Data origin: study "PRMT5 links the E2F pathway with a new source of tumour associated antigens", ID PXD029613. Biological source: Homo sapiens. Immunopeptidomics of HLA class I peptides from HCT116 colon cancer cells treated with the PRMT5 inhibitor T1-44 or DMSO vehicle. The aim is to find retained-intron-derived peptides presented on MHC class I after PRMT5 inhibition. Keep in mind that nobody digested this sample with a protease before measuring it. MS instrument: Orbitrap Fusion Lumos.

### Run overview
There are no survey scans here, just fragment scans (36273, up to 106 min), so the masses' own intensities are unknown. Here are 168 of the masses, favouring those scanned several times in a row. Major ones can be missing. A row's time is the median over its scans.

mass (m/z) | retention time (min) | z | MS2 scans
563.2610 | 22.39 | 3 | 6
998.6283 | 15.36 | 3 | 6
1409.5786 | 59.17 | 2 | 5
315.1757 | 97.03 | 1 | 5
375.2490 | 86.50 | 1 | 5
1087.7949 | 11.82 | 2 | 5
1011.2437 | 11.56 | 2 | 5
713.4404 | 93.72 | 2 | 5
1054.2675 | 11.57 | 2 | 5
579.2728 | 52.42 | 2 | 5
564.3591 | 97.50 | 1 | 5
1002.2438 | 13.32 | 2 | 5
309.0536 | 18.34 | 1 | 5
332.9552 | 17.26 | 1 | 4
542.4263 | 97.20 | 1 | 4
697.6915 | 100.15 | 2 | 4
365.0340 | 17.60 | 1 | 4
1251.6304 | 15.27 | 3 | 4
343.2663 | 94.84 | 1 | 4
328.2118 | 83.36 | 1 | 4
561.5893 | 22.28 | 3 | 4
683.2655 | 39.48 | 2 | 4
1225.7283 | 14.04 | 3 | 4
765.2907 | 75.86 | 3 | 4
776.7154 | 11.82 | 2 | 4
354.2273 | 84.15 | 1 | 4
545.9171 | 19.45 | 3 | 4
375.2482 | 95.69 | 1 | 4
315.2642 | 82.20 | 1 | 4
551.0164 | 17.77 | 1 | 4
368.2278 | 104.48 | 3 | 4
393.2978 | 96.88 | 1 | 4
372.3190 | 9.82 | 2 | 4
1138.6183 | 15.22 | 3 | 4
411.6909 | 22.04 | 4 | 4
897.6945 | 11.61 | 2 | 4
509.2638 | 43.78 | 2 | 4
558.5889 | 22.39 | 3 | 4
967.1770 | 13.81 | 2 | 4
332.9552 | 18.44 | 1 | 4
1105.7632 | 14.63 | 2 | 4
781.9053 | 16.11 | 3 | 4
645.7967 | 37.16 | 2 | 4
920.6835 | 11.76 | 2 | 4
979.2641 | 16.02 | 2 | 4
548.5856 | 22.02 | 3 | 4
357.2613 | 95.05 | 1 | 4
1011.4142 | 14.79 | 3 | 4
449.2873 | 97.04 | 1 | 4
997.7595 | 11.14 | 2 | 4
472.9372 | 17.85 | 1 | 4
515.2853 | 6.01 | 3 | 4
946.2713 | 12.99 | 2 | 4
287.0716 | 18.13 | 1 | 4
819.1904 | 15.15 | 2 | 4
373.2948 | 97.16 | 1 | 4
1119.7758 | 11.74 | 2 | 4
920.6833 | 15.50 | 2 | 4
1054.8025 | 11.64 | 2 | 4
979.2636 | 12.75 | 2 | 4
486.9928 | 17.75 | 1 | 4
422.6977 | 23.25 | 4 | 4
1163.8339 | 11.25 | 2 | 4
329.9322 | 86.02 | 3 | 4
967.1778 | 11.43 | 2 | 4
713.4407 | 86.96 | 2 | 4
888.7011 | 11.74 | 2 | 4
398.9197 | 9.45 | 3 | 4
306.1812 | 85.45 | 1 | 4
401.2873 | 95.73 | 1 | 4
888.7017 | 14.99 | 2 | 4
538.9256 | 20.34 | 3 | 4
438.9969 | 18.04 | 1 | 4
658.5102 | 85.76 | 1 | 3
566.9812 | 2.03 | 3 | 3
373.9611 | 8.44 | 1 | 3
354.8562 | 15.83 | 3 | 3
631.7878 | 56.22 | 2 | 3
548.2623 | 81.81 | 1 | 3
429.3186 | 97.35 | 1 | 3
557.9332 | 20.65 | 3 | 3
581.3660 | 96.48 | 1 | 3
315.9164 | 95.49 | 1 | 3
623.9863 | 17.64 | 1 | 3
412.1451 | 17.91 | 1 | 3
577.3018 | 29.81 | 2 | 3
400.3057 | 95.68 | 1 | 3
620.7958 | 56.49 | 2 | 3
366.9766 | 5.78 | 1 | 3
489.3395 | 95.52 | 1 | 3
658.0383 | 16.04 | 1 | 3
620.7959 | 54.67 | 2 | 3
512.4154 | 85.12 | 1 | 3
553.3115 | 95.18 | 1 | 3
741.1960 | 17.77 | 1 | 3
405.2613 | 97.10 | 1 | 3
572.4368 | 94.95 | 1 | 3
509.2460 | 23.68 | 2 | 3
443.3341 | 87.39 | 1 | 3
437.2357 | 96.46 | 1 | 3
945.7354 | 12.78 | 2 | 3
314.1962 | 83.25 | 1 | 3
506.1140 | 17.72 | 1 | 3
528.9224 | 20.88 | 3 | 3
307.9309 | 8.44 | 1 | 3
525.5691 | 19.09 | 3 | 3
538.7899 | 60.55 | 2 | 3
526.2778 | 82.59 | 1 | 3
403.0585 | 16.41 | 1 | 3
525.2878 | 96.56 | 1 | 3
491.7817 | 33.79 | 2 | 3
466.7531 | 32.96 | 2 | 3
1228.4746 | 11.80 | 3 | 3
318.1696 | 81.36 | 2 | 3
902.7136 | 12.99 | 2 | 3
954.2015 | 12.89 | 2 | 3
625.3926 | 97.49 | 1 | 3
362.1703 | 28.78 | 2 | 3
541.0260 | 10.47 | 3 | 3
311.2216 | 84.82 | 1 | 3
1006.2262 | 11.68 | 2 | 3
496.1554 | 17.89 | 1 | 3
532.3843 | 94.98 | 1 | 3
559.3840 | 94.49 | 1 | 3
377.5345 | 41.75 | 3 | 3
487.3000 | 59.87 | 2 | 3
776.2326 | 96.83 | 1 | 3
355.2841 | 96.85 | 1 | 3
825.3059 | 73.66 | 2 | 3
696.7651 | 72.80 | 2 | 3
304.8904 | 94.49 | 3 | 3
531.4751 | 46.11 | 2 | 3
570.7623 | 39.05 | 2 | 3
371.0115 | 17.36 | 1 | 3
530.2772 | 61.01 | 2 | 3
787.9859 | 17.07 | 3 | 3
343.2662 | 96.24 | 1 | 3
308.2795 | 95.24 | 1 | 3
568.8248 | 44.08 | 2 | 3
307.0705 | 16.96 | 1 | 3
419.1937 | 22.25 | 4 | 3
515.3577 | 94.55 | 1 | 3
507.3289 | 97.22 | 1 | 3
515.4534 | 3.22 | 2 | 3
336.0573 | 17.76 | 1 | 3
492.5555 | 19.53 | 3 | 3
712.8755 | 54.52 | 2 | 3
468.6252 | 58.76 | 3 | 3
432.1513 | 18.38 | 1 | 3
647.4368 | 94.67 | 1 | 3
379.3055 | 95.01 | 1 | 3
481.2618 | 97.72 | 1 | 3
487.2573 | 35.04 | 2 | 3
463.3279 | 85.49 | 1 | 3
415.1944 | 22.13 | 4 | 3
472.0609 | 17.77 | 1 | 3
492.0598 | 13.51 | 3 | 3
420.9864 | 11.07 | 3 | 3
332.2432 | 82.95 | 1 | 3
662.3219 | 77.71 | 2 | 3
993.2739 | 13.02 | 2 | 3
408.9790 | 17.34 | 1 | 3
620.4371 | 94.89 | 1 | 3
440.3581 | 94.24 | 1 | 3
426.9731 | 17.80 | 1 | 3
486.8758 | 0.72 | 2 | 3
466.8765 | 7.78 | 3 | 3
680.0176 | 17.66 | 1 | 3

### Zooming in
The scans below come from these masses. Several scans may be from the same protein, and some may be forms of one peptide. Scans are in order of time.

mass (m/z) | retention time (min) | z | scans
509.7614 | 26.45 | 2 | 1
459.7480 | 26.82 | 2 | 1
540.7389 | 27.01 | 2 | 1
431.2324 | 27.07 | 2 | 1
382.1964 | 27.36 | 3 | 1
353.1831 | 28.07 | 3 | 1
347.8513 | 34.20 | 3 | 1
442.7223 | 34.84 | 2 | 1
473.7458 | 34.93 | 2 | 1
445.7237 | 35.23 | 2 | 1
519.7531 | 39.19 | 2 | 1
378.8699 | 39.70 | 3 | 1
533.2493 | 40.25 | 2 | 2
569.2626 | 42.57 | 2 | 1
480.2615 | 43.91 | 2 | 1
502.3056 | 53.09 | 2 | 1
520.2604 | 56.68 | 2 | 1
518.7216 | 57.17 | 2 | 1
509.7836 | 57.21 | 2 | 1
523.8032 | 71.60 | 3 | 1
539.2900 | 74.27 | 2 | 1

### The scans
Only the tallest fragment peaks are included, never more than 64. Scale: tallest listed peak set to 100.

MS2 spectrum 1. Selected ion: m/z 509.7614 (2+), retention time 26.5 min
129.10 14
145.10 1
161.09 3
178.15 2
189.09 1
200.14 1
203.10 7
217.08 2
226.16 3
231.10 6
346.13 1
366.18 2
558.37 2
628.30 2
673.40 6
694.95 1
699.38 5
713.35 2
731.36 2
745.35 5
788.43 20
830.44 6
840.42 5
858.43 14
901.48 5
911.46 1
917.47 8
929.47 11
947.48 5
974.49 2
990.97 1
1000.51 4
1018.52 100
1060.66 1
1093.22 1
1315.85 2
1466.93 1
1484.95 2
Best hit: TEDDRKLAA
P(correct): 0.99
Source protein: Probable splicing factor YJU2B (YJU2B, P13994)
Fragment assignments: 161.09 y2 | 558.37 y5 | 673.40 y6 | 788.43 y7 | 917.47 y8 | 231.10 b2 | 346.13 b3 | 745.35 b6 | 858.43 b7 | 929.47 b8 | 840.42 b7-H2O | 911.46 b8-H2O | 203.10 a2 | 830.44 a7 | 901.48 a8 | 1018.52 parent

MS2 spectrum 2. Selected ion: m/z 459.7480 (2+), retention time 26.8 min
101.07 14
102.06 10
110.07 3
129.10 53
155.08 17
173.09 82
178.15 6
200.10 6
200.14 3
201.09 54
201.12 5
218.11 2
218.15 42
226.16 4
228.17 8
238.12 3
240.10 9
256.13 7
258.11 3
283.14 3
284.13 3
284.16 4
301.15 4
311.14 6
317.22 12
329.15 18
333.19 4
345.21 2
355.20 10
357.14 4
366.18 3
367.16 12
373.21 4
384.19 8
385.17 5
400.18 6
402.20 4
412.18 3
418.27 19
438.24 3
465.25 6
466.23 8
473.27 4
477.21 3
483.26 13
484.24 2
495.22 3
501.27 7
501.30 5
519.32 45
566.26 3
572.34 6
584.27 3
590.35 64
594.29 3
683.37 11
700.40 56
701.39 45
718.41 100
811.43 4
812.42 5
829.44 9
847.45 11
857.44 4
Best hit: AEQATTVKA
P(correct): 0.99
Source protein: Proline and serine-rich protein 3 (PROSER3, Q2NL68)
Fragment assignments: 218.15 y2 | 317.22 y3 | 418.27 y4 | 519.32 y5 | 590.35 y6 | 718.41 y7 | 847.45 y8 | 201.09 b2 | 329.15 b3 | 400.18 b4 | 829.44 b8 | 200.14 y2-H2O | 201.12 y2-NH3 | 501.30 y5-H2O | 572.34 y6-H2O | 700.40 y7-H2O | 701.39 y7-NH3 | 311.14 b3-H2O | 584.27 b6-H2O | 811.43 b8-H2O | 812.42 b8-NH3 | 173.09 a2 | 301.15 a3 | 200.10 internal QA | 228.17 internal VK | 240.10 internal EQ-H2O | 258.11 internal EQ | 373.21 internal ATTV | 402.20 internal QATT | 101.07 Imm-Q | 102.06 Imm-E

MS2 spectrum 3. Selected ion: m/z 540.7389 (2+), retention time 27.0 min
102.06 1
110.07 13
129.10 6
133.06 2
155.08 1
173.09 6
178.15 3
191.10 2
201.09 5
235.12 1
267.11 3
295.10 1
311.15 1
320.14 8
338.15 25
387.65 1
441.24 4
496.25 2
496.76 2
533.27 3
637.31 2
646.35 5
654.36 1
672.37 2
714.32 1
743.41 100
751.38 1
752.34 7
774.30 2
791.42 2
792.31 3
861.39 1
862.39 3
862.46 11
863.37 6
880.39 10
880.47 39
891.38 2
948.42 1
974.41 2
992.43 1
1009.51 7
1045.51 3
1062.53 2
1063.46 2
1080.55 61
Best hit: AEQDNRFSN
P(correct): 0.90
Source protein: Serine/arginine repetitive matrix protein 1 (SRRM1, Q8IYB3)
Fragment assignments: 133.06 y1 | 637.31 y5 | 752.34 y6 | 880.39 y7 | 201.09 b2 | 714.32 b6 | 861.39 b7 | 948.42 b8 | 862.39 y7-H2O | 863.37 y7-NH3 | 173.09 a2 | 102.06 Imm-E
Another precursor seems to contribute: AEHPLSRAEA, charge 2, m/z 540.78; its peaks: 338.15 b3 | 533.27 y5 | 646.35 y6 | 743.41 y7 | 791.42 b7 | 862.46 b8 | 880.47 y8 | 1009.51 y9

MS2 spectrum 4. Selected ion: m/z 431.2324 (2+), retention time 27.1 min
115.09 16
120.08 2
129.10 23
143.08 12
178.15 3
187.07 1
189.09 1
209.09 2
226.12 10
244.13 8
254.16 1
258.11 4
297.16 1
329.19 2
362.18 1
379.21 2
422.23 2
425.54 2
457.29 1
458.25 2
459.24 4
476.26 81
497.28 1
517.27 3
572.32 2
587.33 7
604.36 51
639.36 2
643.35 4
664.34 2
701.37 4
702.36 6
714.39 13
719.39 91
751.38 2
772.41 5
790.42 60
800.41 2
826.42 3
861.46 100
Best hit: AADKPRGF
P(correct): 0.99
Source protein: Chromobox protein homolog 3 (CBX3, Q13185)
Fragment assignments: 379.21 y3 | 476.26 y4 | 604.36 y5 | 719.39 y6 | 790.42 y7 | 143.08 b2 | 258.11 b3 | 639.36 b6 | 362.18 y3-NH3 | 458.25 y4-H2O | 459.24 y4-NH3 | 587.33 y5-NH3 | 701.37 y6-H2O | 702.36 y6-NH3 | 772.41 y7-H2O | 115.09 a2 | 422.23 parent-H2O²⁺ | 861.46 parent | 187.07 internal AD | 244.13 internal DK | 254.16 internal PR | 497.28 internal DKPR | 120.08 Imm-F

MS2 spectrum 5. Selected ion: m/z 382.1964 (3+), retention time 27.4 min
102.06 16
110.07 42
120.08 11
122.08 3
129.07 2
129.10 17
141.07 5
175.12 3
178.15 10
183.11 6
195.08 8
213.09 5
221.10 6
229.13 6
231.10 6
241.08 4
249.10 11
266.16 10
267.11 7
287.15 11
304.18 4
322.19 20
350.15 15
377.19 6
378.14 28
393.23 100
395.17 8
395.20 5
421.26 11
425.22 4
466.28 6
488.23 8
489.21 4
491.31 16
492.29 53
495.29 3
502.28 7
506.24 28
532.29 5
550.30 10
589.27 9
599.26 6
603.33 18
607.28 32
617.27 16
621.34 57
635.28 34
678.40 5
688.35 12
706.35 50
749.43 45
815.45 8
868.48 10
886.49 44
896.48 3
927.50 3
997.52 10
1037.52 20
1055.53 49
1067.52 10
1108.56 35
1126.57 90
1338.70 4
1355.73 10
Best hit: EEHKEVFRA
P(correct): 0.99
Source protein: DNA repair protein REV1 (REV1, Q9UBZ9)
Fragment assignments: 393.23 y3 | 492.29 y4 | 621.34 y5 | 749.43 y6 | 886.49 y7 | 1055.53 b8 | 229.13 y2-NH3 | 603.33 y5-H2O | 868.48 y7-H2O | 997.52 y8-H2O | 241.08 b2-H2O | 378.14 b3-H2O | 506.24 b4-H2O | 635.28 b5-H2O | 1037.52 b8-H2O | 102.06 a1 | 231.10 a2 | 249.10 internal EH-H2O | 266.16 internal HK | 267.11 internal EH | 304.18 internal FR | 377.19 internal EHK-H2O | 395.20 internal EHK | 532.29 internal EVFR | 110.07 Imm-H | 120.08 Imm-F

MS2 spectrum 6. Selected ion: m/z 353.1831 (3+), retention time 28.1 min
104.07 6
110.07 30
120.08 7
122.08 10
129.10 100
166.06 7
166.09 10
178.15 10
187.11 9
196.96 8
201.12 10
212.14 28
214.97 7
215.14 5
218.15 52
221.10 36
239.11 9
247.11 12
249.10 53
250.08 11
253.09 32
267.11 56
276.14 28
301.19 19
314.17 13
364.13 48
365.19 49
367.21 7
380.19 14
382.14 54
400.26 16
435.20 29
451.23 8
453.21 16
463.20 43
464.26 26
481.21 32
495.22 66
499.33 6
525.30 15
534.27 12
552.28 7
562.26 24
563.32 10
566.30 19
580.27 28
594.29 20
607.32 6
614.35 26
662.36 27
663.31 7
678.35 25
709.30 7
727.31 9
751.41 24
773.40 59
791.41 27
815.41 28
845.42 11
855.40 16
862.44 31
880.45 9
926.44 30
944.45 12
Best hit: IEHDVVM[Oxidation]KA
P(correct): 0.99
Source protein: Leydig cell tumor 10 kDa protein homolog (C19orf53, Q9UNZ5)
Fragment assignments: 218.15 y2 | 365.19 y3 | 464.26 y4 | 563.32 y5 | 678.35 y6 | 815.41 y7 | 944.45 y8 | 380.19 b3 | 495.22 b4 | 594.29 b5 | 201.12 y2-NH3 | 301.19 y3-CH4SO | 400.26 y4-CH4SO | 499.33 y5-CH4SO | 614.35 y6-CH4SO | 751.41 y7-CH4SO | 880.45 y8-CH4SO | 926.44 y8-H2O | 215.14 a2 | 566.30 a5 | 314.17 internal DVV | 364.13 internal EHD-H2O | 382.14 internal EHD | 451.23 internal HDVV | 481.21 internal EHDV | 110.07 Imm-H

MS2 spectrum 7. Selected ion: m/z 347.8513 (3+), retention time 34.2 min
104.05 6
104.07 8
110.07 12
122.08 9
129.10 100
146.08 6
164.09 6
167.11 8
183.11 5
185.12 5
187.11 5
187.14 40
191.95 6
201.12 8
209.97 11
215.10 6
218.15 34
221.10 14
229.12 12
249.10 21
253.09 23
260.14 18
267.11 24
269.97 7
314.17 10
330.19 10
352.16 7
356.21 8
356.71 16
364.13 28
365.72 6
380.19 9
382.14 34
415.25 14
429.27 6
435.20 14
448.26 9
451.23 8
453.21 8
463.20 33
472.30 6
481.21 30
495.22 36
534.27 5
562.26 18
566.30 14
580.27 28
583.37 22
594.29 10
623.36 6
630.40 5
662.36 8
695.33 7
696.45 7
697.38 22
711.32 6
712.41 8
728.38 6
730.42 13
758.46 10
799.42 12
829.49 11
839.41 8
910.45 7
Against scan 6, this peptide measures about 16.00 Da lighter. Shared peaks include that scan's b3, b4, b5 and y2. Shifted by that mass: that scan's y4 to 448.26, y6 to 662.36, y7 to 799.42.
Best hit: IEHDVVMKA
P(correct): 0.99
Source protein: Leydig cell tumor 10 kDa protein homolog (C19orf53, Q9UNZ5)
Fragment assignments: 218.15 y2 | 448.26 y4 | 662.36 y6 | 799.42 y7 | 380.19 b3 | 495.22 b4 | 594.29 b5 | 201.12 y2-NH3 | 910.45 y8-H2O | 566.30 a5 | 104.05 Imm-M | 110.07 Imm-H

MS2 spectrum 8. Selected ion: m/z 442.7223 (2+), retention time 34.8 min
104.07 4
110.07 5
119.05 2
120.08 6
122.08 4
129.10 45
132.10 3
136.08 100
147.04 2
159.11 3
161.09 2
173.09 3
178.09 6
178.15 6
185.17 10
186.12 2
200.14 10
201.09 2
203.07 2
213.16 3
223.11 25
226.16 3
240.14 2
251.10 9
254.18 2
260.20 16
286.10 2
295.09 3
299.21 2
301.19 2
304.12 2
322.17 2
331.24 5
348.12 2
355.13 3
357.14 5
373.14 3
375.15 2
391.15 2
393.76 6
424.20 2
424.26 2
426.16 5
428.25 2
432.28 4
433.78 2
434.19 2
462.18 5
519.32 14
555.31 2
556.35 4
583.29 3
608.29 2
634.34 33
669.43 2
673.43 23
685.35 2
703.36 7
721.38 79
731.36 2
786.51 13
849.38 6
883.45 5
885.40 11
Best hit: YSDSTAKL
P(correct): 0.99
Source protein: Prostate tumor-overexpressed gene 1 protein (PTOV1, Q86YD1)
Fragment assignments: 132.10 y1 | 260.20 y2 | 331.24 y3 | 432.28 y4 | 519.32 y5 | 634.34 y6 | 721.38 y7 | 251.10 b2 | 703.36 y7-H2O | 348.12 b3-H2O | 223.11 a2 | 173.09 internal TA | 200.14 internal AK | 203.07 internal SD | 286.10 internal DST-H2O | 301.19 internal TAK | 304.12 internal DST | 375.15 internal DSTA | 391.15 internal SDST | 136.08 Imm-Y

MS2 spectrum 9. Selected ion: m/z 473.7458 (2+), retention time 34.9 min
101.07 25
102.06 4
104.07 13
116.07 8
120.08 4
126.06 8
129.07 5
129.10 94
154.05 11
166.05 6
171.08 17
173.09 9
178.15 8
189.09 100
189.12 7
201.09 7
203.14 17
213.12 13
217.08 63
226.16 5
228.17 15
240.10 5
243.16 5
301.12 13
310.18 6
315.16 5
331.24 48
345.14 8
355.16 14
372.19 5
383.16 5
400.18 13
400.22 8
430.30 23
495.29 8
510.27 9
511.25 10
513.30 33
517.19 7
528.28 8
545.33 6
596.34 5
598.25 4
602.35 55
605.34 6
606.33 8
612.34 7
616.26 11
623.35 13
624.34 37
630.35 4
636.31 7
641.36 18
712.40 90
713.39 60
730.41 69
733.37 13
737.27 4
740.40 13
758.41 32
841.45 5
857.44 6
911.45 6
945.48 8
Best hit: SEQGDVKLA
P(correct): 0.99
Source protein: Serine/threonine-protein kinase 25 (STK25, O00506) (or a close relative)
Fragment assignments: 203.14 y2 | 331.24 y3 | 430.30 y4 | 545.33 y5 | 602.35 y6 | 730.41 y7 | 217.08 b2 | 345.14 b3 | 517.19 b5 | 616.26 b6 | 857.44 b8 | 712.40 y7-H2O | 713.39 y7-NH3 | 841.45 y8-H2O | 598.25 b6-H2O | 189.09 a2 | 228.17 internal VK | 301.12 internal QGD | 400.18 internal QGDV | 400.22 internal GDVK | 101.07 Imm-Q | 102.06 Imm-E

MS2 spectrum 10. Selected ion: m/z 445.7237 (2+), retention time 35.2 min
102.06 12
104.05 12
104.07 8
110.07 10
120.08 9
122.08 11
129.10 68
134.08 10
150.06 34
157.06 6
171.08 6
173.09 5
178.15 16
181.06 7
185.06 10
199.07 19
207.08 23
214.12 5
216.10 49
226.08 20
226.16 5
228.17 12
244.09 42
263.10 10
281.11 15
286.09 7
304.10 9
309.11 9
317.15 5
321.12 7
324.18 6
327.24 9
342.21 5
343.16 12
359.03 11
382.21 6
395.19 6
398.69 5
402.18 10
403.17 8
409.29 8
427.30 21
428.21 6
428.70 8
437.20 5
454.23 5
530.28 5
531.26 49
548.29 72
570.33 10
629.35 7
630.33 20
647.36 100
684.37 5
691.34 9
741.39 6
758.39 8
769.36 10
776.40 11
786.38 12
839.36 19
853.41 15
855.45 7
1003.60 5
Best hit: NEVKVNGM
P(correct): 0.99
Source protein: DNA repair protein REV1 (REV1, Q9UBZ9)
Fragment assignments: 150.06 y1 | 207.08 y2 | 321.12 y3 | 548.29 y5 | 647.36 y6 | 324.18 y6²⁺ | 776.40 y7 | 244.09 b2 | 343.16 b3 | 570.33 b5 | 684.37 b6 | 741.39 b7 | 304.10 y3-NH3 | 402.18 y4-H2O | 403.17 y4-NH3 | 531.26 y5-NH3 | 630.33 y6-NH3 | 758.39 y7-H2O | 226.08 b2-H2O | 454.23 b4-NH3 | 216.10 a2 | 214.12 internal VN | 228.17 internal VK | 327.24 internal VKV | 342.21 internal KVN | 102.06 Imm-E | 104.05 Imm-M

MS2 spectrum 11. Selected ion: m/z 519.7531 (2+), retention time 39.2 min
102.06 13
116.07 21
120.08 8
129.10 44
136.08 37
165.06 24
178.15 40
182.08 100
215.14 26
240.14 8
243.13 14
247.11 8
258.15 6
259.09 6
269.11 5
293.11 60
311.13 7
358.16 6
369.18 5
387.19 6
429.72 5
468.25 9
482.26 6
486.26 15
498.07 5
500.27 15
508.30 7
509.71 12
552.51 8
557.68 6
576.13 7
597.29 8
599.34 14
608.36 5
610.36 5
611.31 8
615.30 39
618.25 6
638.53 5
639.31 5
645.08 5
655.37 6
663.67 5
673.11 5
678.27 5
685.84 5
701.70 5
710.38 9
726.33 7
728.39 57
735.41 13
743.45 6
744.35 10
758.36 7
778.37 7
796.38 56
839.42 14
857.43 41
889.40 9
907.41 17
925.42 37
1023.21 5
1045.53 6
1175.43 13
Best hit: LEKEVEEY
P(correct): 0.90
Lower-ranked matches: IEKEVEEY - 0.10
Source protein: Dynamin-2 (DNM2, P50570) (or a close relative)
Fragment assignments under the best match: 182.08 y1 | 311.13 y2 | 796.38 y6 | 925.42 y7 | 243.13 b2 | 500.27 b4 | 599.34 b5 | 728.39 b6 | 857.43 b7 | 293.11 y2-H2O | 778.37 y6-H2O | 907.41 y7-H2O | 482.26 b4-H2O | 710.38 b6-H2O | 839.42 b7-H2O | 215.14 a2 | 240.14 internal EK-H2O | 258.15 internal EK | 259.09 internal EE | 358.16 internal EVE | 369.18 internal EKE-H2O | 387.19 internal EKE | 486.26 internal EKEV | 102.06 Imm-E | 136.08 Imm-Y

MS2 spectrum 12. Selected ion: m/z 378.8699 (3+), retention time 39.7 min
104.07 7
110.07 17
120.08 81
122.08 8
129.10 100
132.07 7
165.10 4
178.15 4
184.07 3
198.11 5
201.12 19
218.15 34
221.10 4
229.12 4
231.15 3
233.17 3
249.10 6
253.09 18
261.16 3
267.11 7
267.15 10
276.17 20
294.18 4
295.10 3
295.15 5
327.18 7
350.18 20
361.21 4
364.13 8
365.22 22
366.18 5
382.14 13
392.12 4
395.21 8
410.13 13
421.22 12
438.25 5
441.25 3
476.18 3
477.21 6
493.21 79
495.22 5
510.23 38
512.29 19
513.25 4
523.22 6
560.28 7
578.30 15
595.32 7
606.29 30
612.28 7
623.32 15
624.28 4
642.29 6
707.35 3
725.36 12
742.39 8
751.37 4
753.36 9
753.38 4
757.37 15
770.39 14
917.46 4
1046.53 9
Best hit: KEHDLFFKA
P(correct): 0.99
Source protein: Phospholipid-transporting ATPase IF (ATP11B, Q9Y2G3)
Fragment assignments: 218.15 y2 | 365.22 y3 | 512.29 y4 | 395.21 b3 | 198.11 b3²⁺ | 510.23 b4 | 623.32 b5 | 770.39 b6 | 917.46 b7 | 201.12 y2-NH3 | 493.21 b4-NH3 | 606.29 b5-NH3 | 753.36 b6-NH3 | 595.32 a5 | 742.39 a6 | 229.12 internal DL | 233.17 internal LF-CO | 249.10 internal EH-H2O | 253.09 internal HD | 261.16 internal LF | 267.11 internal EH | 267.15 internal FF-CO | 276.17 internal FK | 295.15 internal FF | 364.13 internal EHD-H2O | 366.18 internal HDL | 382.14 internal EHD | 495.22 internal EHDL | 513.25 internal HDLF | 110.07 Imm-H | 120.08 Imm-F

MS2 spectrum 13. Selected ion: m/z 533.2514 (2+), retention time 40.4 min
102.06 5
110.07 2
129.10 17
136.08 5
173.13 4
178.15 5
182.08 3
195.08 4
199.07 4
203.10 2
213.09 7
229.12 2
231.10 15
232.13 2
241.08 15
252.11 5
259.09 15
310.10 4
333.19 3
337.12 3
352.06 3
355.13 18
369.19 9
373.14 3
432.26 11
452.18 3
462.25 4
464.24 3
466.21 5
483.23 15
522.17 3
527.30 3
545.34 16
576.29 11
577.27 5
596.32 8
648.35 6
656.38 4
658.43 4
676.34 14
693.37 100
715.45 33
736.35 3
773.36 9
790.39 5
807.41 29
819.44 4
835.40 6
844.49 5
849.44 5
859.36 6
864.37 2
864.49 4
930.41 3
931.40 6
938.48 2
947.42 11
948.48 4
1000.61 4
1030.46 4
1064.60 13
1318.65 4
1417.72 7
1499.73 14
Best hit: EENPLNHNV
P(correct): 0.99
Source protein: BCL-6 corepressor (BCOR, Q6W2J9)
Fragment assignments: 232.13 y2 | 369.19 y3 | 483.23 y4 | 596.32 y5 | 693.37 y6 | 807.41 y7 | 259.09 b2 | 373.14 b3 | 466.21 y4-NH3 | 676.34 y6-NH3 | 790.39 y7-NH3 | 241.08 b2-H2O | 355.13 b3-H2O | 452.18 b4-H2O | 930.41 b8-H2O | 931.40 b8-NH3 | 102.06 a1 | 231.10 a2 | 252.11 internal NH | 462.25 internal PLNH | 576.29 internal PLNHN | 110.07 Imm-H

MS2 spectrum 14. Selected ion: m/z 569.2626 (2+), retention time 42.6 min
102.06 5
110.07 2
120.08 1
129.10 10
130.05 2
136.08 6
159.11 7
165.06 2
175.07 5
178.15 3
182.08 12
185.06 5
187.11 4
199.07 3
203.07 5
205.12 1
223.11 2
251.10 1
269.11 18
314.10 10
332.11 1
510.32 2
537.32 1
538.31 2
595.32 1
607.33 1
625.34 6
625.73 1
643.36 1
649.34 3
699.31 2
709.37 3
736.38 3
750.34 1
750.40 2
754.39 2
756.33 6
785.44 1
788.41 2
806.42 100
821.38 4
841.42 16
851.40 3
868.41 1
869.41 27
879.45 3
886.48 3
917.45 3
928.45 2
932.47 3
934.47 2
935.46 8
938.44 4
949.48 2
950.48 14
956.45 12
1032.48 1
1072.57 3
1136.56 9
Best hit: DSEPNRGISY
P(correct): 0.99
Source protein: Protocadherin Fat 1 (FAT1, Q14517)
Fragment assignments: 182.08 y1 | 269.11 y2 | 595.32 y5 | 709.37 y6 | 806.42 y7 | 935.46 y8 | 203.07 b2 | 332.11 b3 | 699.31 b6 | 756.33 b7 | 869.41 b8 | 956.45 b9 | 251.10 y2-H2O | 788.41 y7-H2O | 917.45 y8-H2O | 185.06 b2-H2O | 314.10 b3-H2O | 851.40 b8-H2O | 938.44 b9-H2O | 175.07 a2 | 841.42 a8 | 928.45 a9 | 538.31 internal PNRGI | 625.34 internal PNRGIS | 102.06 Imm-E | 136.08 Imm-Y

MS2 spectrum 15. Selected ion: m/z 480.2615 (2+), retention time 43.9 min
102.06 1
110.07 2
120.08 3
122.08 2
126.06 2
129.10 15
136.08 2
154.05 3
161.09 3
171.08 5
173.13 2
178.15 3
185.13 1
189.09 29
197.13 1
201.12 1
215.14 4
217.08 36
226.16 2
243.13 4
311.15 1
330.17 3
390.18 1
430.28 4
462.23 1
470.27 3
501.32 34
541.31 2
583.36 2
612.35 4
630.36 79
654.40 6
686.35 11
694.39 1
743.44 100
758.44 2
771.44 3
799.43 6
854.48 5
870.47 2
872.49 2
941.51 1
Best hit: SEIEARIAA
P(correct): 0.99
Source protein: Mitogen-activated protein kinase kinase kinase 7 (MAP3K7, O43318)
Fragment assignments: 161.09 y2 | 430.28 y4 | 501.32 y5 | 630.36 y6 | 743.44 y7 | 872.49 y8 | 217.08 b2 | 330.17 b3 | 686.35 b6 | 799.43 b7 | 870.47 b8 | 612.35 y6-H2O | 854.48 y8-H2O | 189.09 a2 | 771.44 a7 | 185.13 internal IA | 215.14 internal EI-CO | 243.13 internal EI | 470.27 internal IEAR | 102.06 Imm-E

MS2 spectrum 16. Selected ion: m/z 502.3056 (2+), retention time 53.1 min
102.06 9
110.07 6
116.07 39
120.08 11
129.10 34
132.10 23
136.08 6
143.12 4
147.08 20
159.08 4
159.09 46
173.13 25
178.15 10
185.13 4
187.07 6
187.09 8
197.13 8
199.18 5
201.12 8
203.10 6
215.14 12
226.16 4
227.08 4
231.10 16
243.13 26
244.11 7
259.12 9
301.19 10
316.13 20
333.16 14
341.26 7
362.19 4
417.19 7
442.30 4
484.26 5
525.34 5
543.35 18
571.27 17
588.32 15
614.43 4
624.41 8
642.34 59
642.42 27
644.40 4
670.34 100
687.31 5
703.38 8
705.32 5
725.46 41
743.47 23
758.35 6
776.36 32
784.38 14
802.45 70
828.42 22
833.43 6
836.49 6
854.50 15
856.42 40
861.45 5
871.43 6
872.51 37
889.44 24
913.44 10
Best hit: KLVTTVTEI
P(correct): 0.99
Source protein: Adenylyl cyclase-associated protein 1 (CAP1, Q01518)
Fragment assignments: 132.10 y1 | 362.19 y3 | 341.26 b3 | 442.30 b4 | 543.35 b5 | 642.42 b6 | 743.47 b7 | 872.51 b8 | 243.13 y2-H2O | 525.34 b5-H2O | 624.41 b6-H2O | 725.46 b7-H2O | 854.50 b8-H2O | 614.43 a6 | 102.06 Imm-E
Another precursor seems to contribute: REMPGVWGA, charge 2, m/z 501.74; its peaks: 147.08 y2 | 333.16 y3 | 417.19 b3 | 571.27 b5 | 670.34 b6 | 856.42 b7 | 913.44 b8

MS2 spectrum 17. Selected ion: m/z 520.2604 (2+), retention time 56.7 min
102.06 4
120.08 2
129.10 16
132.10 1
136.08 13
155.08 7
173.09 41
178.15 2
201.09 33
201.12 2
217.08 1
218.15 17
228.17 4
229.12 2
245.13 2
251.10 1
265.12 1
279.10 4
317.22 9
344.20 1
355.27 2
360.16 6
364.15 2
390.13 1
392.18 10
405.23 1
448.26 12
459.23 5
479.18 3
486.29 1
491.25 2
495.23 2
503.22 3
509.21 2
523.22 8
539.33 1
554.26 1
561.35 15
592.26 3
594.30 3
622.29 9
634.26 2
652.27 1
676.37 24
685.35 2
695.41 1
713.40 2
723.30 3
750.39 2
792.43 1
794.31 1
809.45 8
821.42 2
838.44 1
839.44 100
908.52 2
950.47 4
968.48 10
Best hit: AEYDLMVKA
P(correct): 0.99
Source protein: Protocadherin Fat 1 (FAT1, Q14517)
Fragment assignments: 218.15 y2 | 317.22 y3 | 448.26 y4 | 561.35 y5 | 676.37 y6 | 839.44 y7 | 968.48 y8 | 201.09 b2 | 364.15 b3 | 479.18 b4 | 592.26 b5 | 723.30 b6 | 950.47 b8 | 201.12 y2-NH3 | 821.42 y7-H2O | 173.09 a2 | 228.17 internal VK | 229.12 internal DL | 245.13 internal LM | 251.10 internal YD-CO | 279.10 internal YD | 344.20 internal LMV | 360.16 internal DLM | 392.18 internal YDL | 459.23 internal DLMV | 523.22 internal YDLM | 102.06 Imm-E | 136.08 Imm-Y
Another precursor seems to contribute: KLLPENNVL, charge 2, m/z 520.31; its peaks: 132.10 y1 | 355.27 b3 | 685.35 y6 | 695.41 b6 | 809.45 b7 | 908.52 b8

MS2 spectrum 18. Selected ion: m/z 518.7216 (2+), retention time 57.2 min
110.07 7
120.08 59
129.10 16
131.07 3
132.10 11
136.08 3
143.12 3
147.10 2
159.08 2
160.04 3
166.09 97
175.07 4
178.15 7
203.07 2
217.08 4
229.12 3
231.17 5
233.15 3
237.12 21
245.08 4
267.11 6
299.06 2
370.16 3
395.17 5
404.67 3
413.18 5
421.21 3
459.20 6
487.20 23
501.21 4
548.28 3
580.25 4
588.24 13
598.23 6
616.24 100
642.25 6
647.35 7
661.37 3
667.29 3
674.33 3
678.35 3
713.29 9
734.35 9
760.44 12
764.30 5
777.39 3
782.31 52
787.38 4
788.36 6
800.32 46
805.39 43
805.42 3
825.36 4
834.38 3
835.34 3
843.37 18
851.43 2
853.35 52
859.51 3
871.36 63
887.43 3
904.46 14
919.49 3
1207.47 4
Best hit: DSFHEPSAF
P(correct): 0.99
Source protein: Antizyme inhibitor 1 (AZIN1, O14977)
Fragment assignments: 166.09 y1 | 237.12 y2 | 421.21 y4 | 834.38 y7 | 203.07 b2 | 487.20 b4 | 616.24 b5 | 713.29 b6 | 800.32 b7 | 871.36 b8 | 598.23 b5-H2O | 782.31 b7-H2O | 853.35 b8-H2O | 175.07 a2 | 459.20 a4 | 588.24 a5 | 843.37 a8 | 159.08 internal SA | 267.11 internal HE | 501.21 internal SFHE | 110.07 Imm-H | 120.08 Imm-F
Another precursor seems to contribute: QEHPELAVL, charge 2, m/z 518.28; its peaks: 132.10 y1 | 231.17 y2 | 395.17 b3 | 734.35 b6 | 805.39 b7 | 904.46 b8

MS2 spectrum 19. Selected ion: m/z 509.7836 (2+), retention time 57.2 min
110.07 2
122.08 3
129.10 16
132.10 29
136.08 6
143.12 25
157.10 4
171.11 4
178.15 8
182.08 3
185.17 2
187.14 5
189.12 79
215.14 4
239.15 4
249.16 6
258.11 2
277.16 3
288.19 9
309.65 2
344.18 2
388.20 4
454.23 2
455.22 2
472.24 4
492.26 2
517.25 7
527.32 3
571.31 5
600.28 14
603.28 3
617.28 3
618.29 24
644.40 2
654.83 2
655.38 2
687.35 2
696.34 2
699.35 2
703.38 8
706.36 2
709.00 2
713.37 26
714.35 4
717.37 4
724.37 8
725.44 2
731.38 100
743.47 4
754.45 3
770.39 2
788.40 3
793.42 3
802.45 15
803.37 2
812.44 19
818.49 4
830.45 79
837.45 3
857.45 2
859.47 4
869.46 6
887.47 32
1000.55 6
Best hit: KMQETLVGL
P(correct): 0.99
Source protein: Mitotic spindle assembly checkpoint protein MAD1 (MAD1L1, Q9Y6D9)
Fragment assignments: 132.10 y1 | 189.12 y2 | 288.19 y3 | 388.20 b3 | 517.25 b4 | 618.29 b5 | 309.65 b5²⁺ | 731.38 b6 | 830.45 b7 | 887.47 b8 | 171.11 y2-H2O | 600.28 b5-H2O | 713.37 b6-H2O | 714.35 b6-NH3 | 812.44 b7-H2O | 869.46 b8-H2O | 703.38 a6 | 802.45 a7 | 859.47 a8 | 129.10 internal VG-CO | 157.10 internal VG | 187.14 internal TL-CO | 215.14 internal TL | 258.11 internal QE | 344.18 internal ETL | 472.24 internal QETL

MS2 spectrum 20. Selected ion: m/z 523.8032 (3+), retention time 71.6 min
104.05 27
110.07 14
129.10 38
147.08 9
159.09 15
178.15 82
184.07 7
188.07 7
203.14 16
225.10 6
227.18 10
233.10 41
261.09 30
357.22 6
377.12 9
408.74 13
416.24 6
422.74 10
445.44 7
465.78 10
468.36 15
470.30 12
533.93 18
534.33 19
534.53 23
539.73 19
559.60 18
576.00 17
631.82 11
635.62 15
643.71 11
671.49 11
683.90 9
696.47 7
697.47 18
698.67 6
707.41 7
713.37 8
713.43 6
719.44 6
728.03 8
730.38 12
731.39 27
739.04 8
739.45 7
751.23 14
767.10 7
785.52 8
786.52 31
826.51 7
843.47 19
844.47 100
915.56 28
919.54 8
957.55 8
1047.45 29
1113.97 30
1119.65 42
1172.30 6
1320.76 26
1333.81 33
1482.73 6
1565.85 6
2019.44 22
Best hit: no reliable match

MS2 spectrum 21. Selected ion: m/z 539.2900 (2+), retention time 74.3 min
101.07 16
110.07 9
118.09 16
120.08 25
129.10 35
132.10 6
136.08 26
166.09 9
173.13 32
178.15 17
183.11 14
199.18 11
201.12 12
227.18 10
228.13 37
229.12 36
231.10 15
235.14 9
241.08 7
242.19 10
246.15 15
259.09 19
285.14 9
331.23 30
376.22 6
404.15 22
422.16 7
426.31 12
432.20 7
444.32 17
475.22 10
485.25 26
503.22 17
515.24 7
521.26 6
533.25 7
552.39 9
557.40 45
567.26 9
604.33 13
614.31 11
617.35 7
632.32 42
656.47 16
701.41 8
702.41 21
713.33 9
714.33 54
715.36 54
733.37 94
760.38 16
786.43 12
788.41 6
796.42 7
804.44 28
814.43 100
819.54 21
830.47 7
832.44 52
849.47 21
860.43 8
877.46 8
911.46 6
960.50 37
Best hit: SIFHFTVQV
P(correct): 0.99
Source protein: Protocadherin Fat 1 (FAT1, Q14517)
Fragment assignments: 118.09 y1 | 246.15 y2 | 877.46 y7 | 201.12 b2 | 485.25 b4 | 632.32 b5 | 733.37 b6 | 832.44 b7 | 960.50 b8 | 228.13 y2-H2O | 229.12 y2-NH3 | 860.43 y7-NH3 | 183.11 b2-H2O | 614.31 b5-H2O | 715.36 b6-H2O | 814.43 b7-H2O | 173.13 a2 | 604.33 a5 | 804.44 a7 | 285.14 internal FH | 432.20 internal FHF | 533.25 internal FHFT | 101.07 Imm-Q | 110.07 Imm-H | 120.08 Imm-F

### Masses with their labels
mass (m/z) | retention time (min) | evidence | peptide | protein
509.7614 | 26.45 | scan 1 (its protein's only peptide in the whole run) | TEDDRKLAA | YJU2B (rests on one peptide)
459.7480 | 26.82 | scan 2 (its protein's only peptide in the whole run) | AEQATTVKA | PROSER3 (rests on one peptide)
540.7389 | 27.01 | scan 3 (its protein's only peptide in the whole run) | AEQDNRFSN | SRRM1 (rests on one peptide)
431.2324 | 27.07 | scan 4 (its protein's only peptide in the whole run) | AADKPRGF | CBX3 (rests on one peptide)
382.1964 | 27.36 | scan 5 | EEHKEVFRA | REV1
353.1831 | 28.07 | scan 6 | IEHDVVM[Oxidation]KA | C19orf53
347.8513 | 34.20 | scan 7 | IEHDVVMKA | C19orf53
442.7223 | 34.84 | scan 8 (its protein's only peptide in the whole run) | YSDSTAKL | PTOV1 (rests on one peptide)
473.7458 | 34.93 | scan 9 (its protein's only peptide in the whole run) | SEQGDVKLA | STK25 (or a close relative) (rests on one peptide)
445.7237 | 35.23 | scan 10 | NEVKVNGM | REV1
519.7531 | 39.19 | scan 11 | LEKEVEEY | DNM2 (or a close relative)
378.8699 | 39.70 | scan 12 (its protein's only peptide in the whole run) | KEHDLFFKA | ATP11B (rests on one peptide)
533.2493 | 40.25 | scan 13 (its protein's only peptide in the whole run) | EENPLNHNV | BCOR (rests on one peptide)
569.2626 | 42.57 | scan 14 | DSEPNRGISY | FAT1
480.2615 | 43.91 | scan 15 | SEIEARIAA | MAP3K7
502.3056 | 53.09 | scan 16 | KLVTTVTEI | CAP1
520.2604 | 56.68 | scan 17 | AEYDLMVKA | FAT1
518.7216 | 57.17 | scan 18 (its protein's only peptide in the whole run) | DSFHEPSAF | AZIN1 (rests on one peptide)
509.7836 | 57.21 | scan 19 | KMQETLVGL | MAD1L1
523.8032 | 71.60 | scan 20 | unknown | -
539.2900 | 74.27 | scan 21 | SIFHFTVQV | FAT1

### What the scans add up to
- Scans 5 and 10: 2 peptides of DNA repair protein REV1 (REV1, Q9UBZ9). These scans cover residues 179-186 and 867-875 of its 1251 residues.
- Scans 14, 17 and 21: 3 peptides of Protocadherin Fat 1 (FAT1, Q14517). These scans cover residues 1631-1639, 1841-1849 and 2311-2320 of its 4588 residues.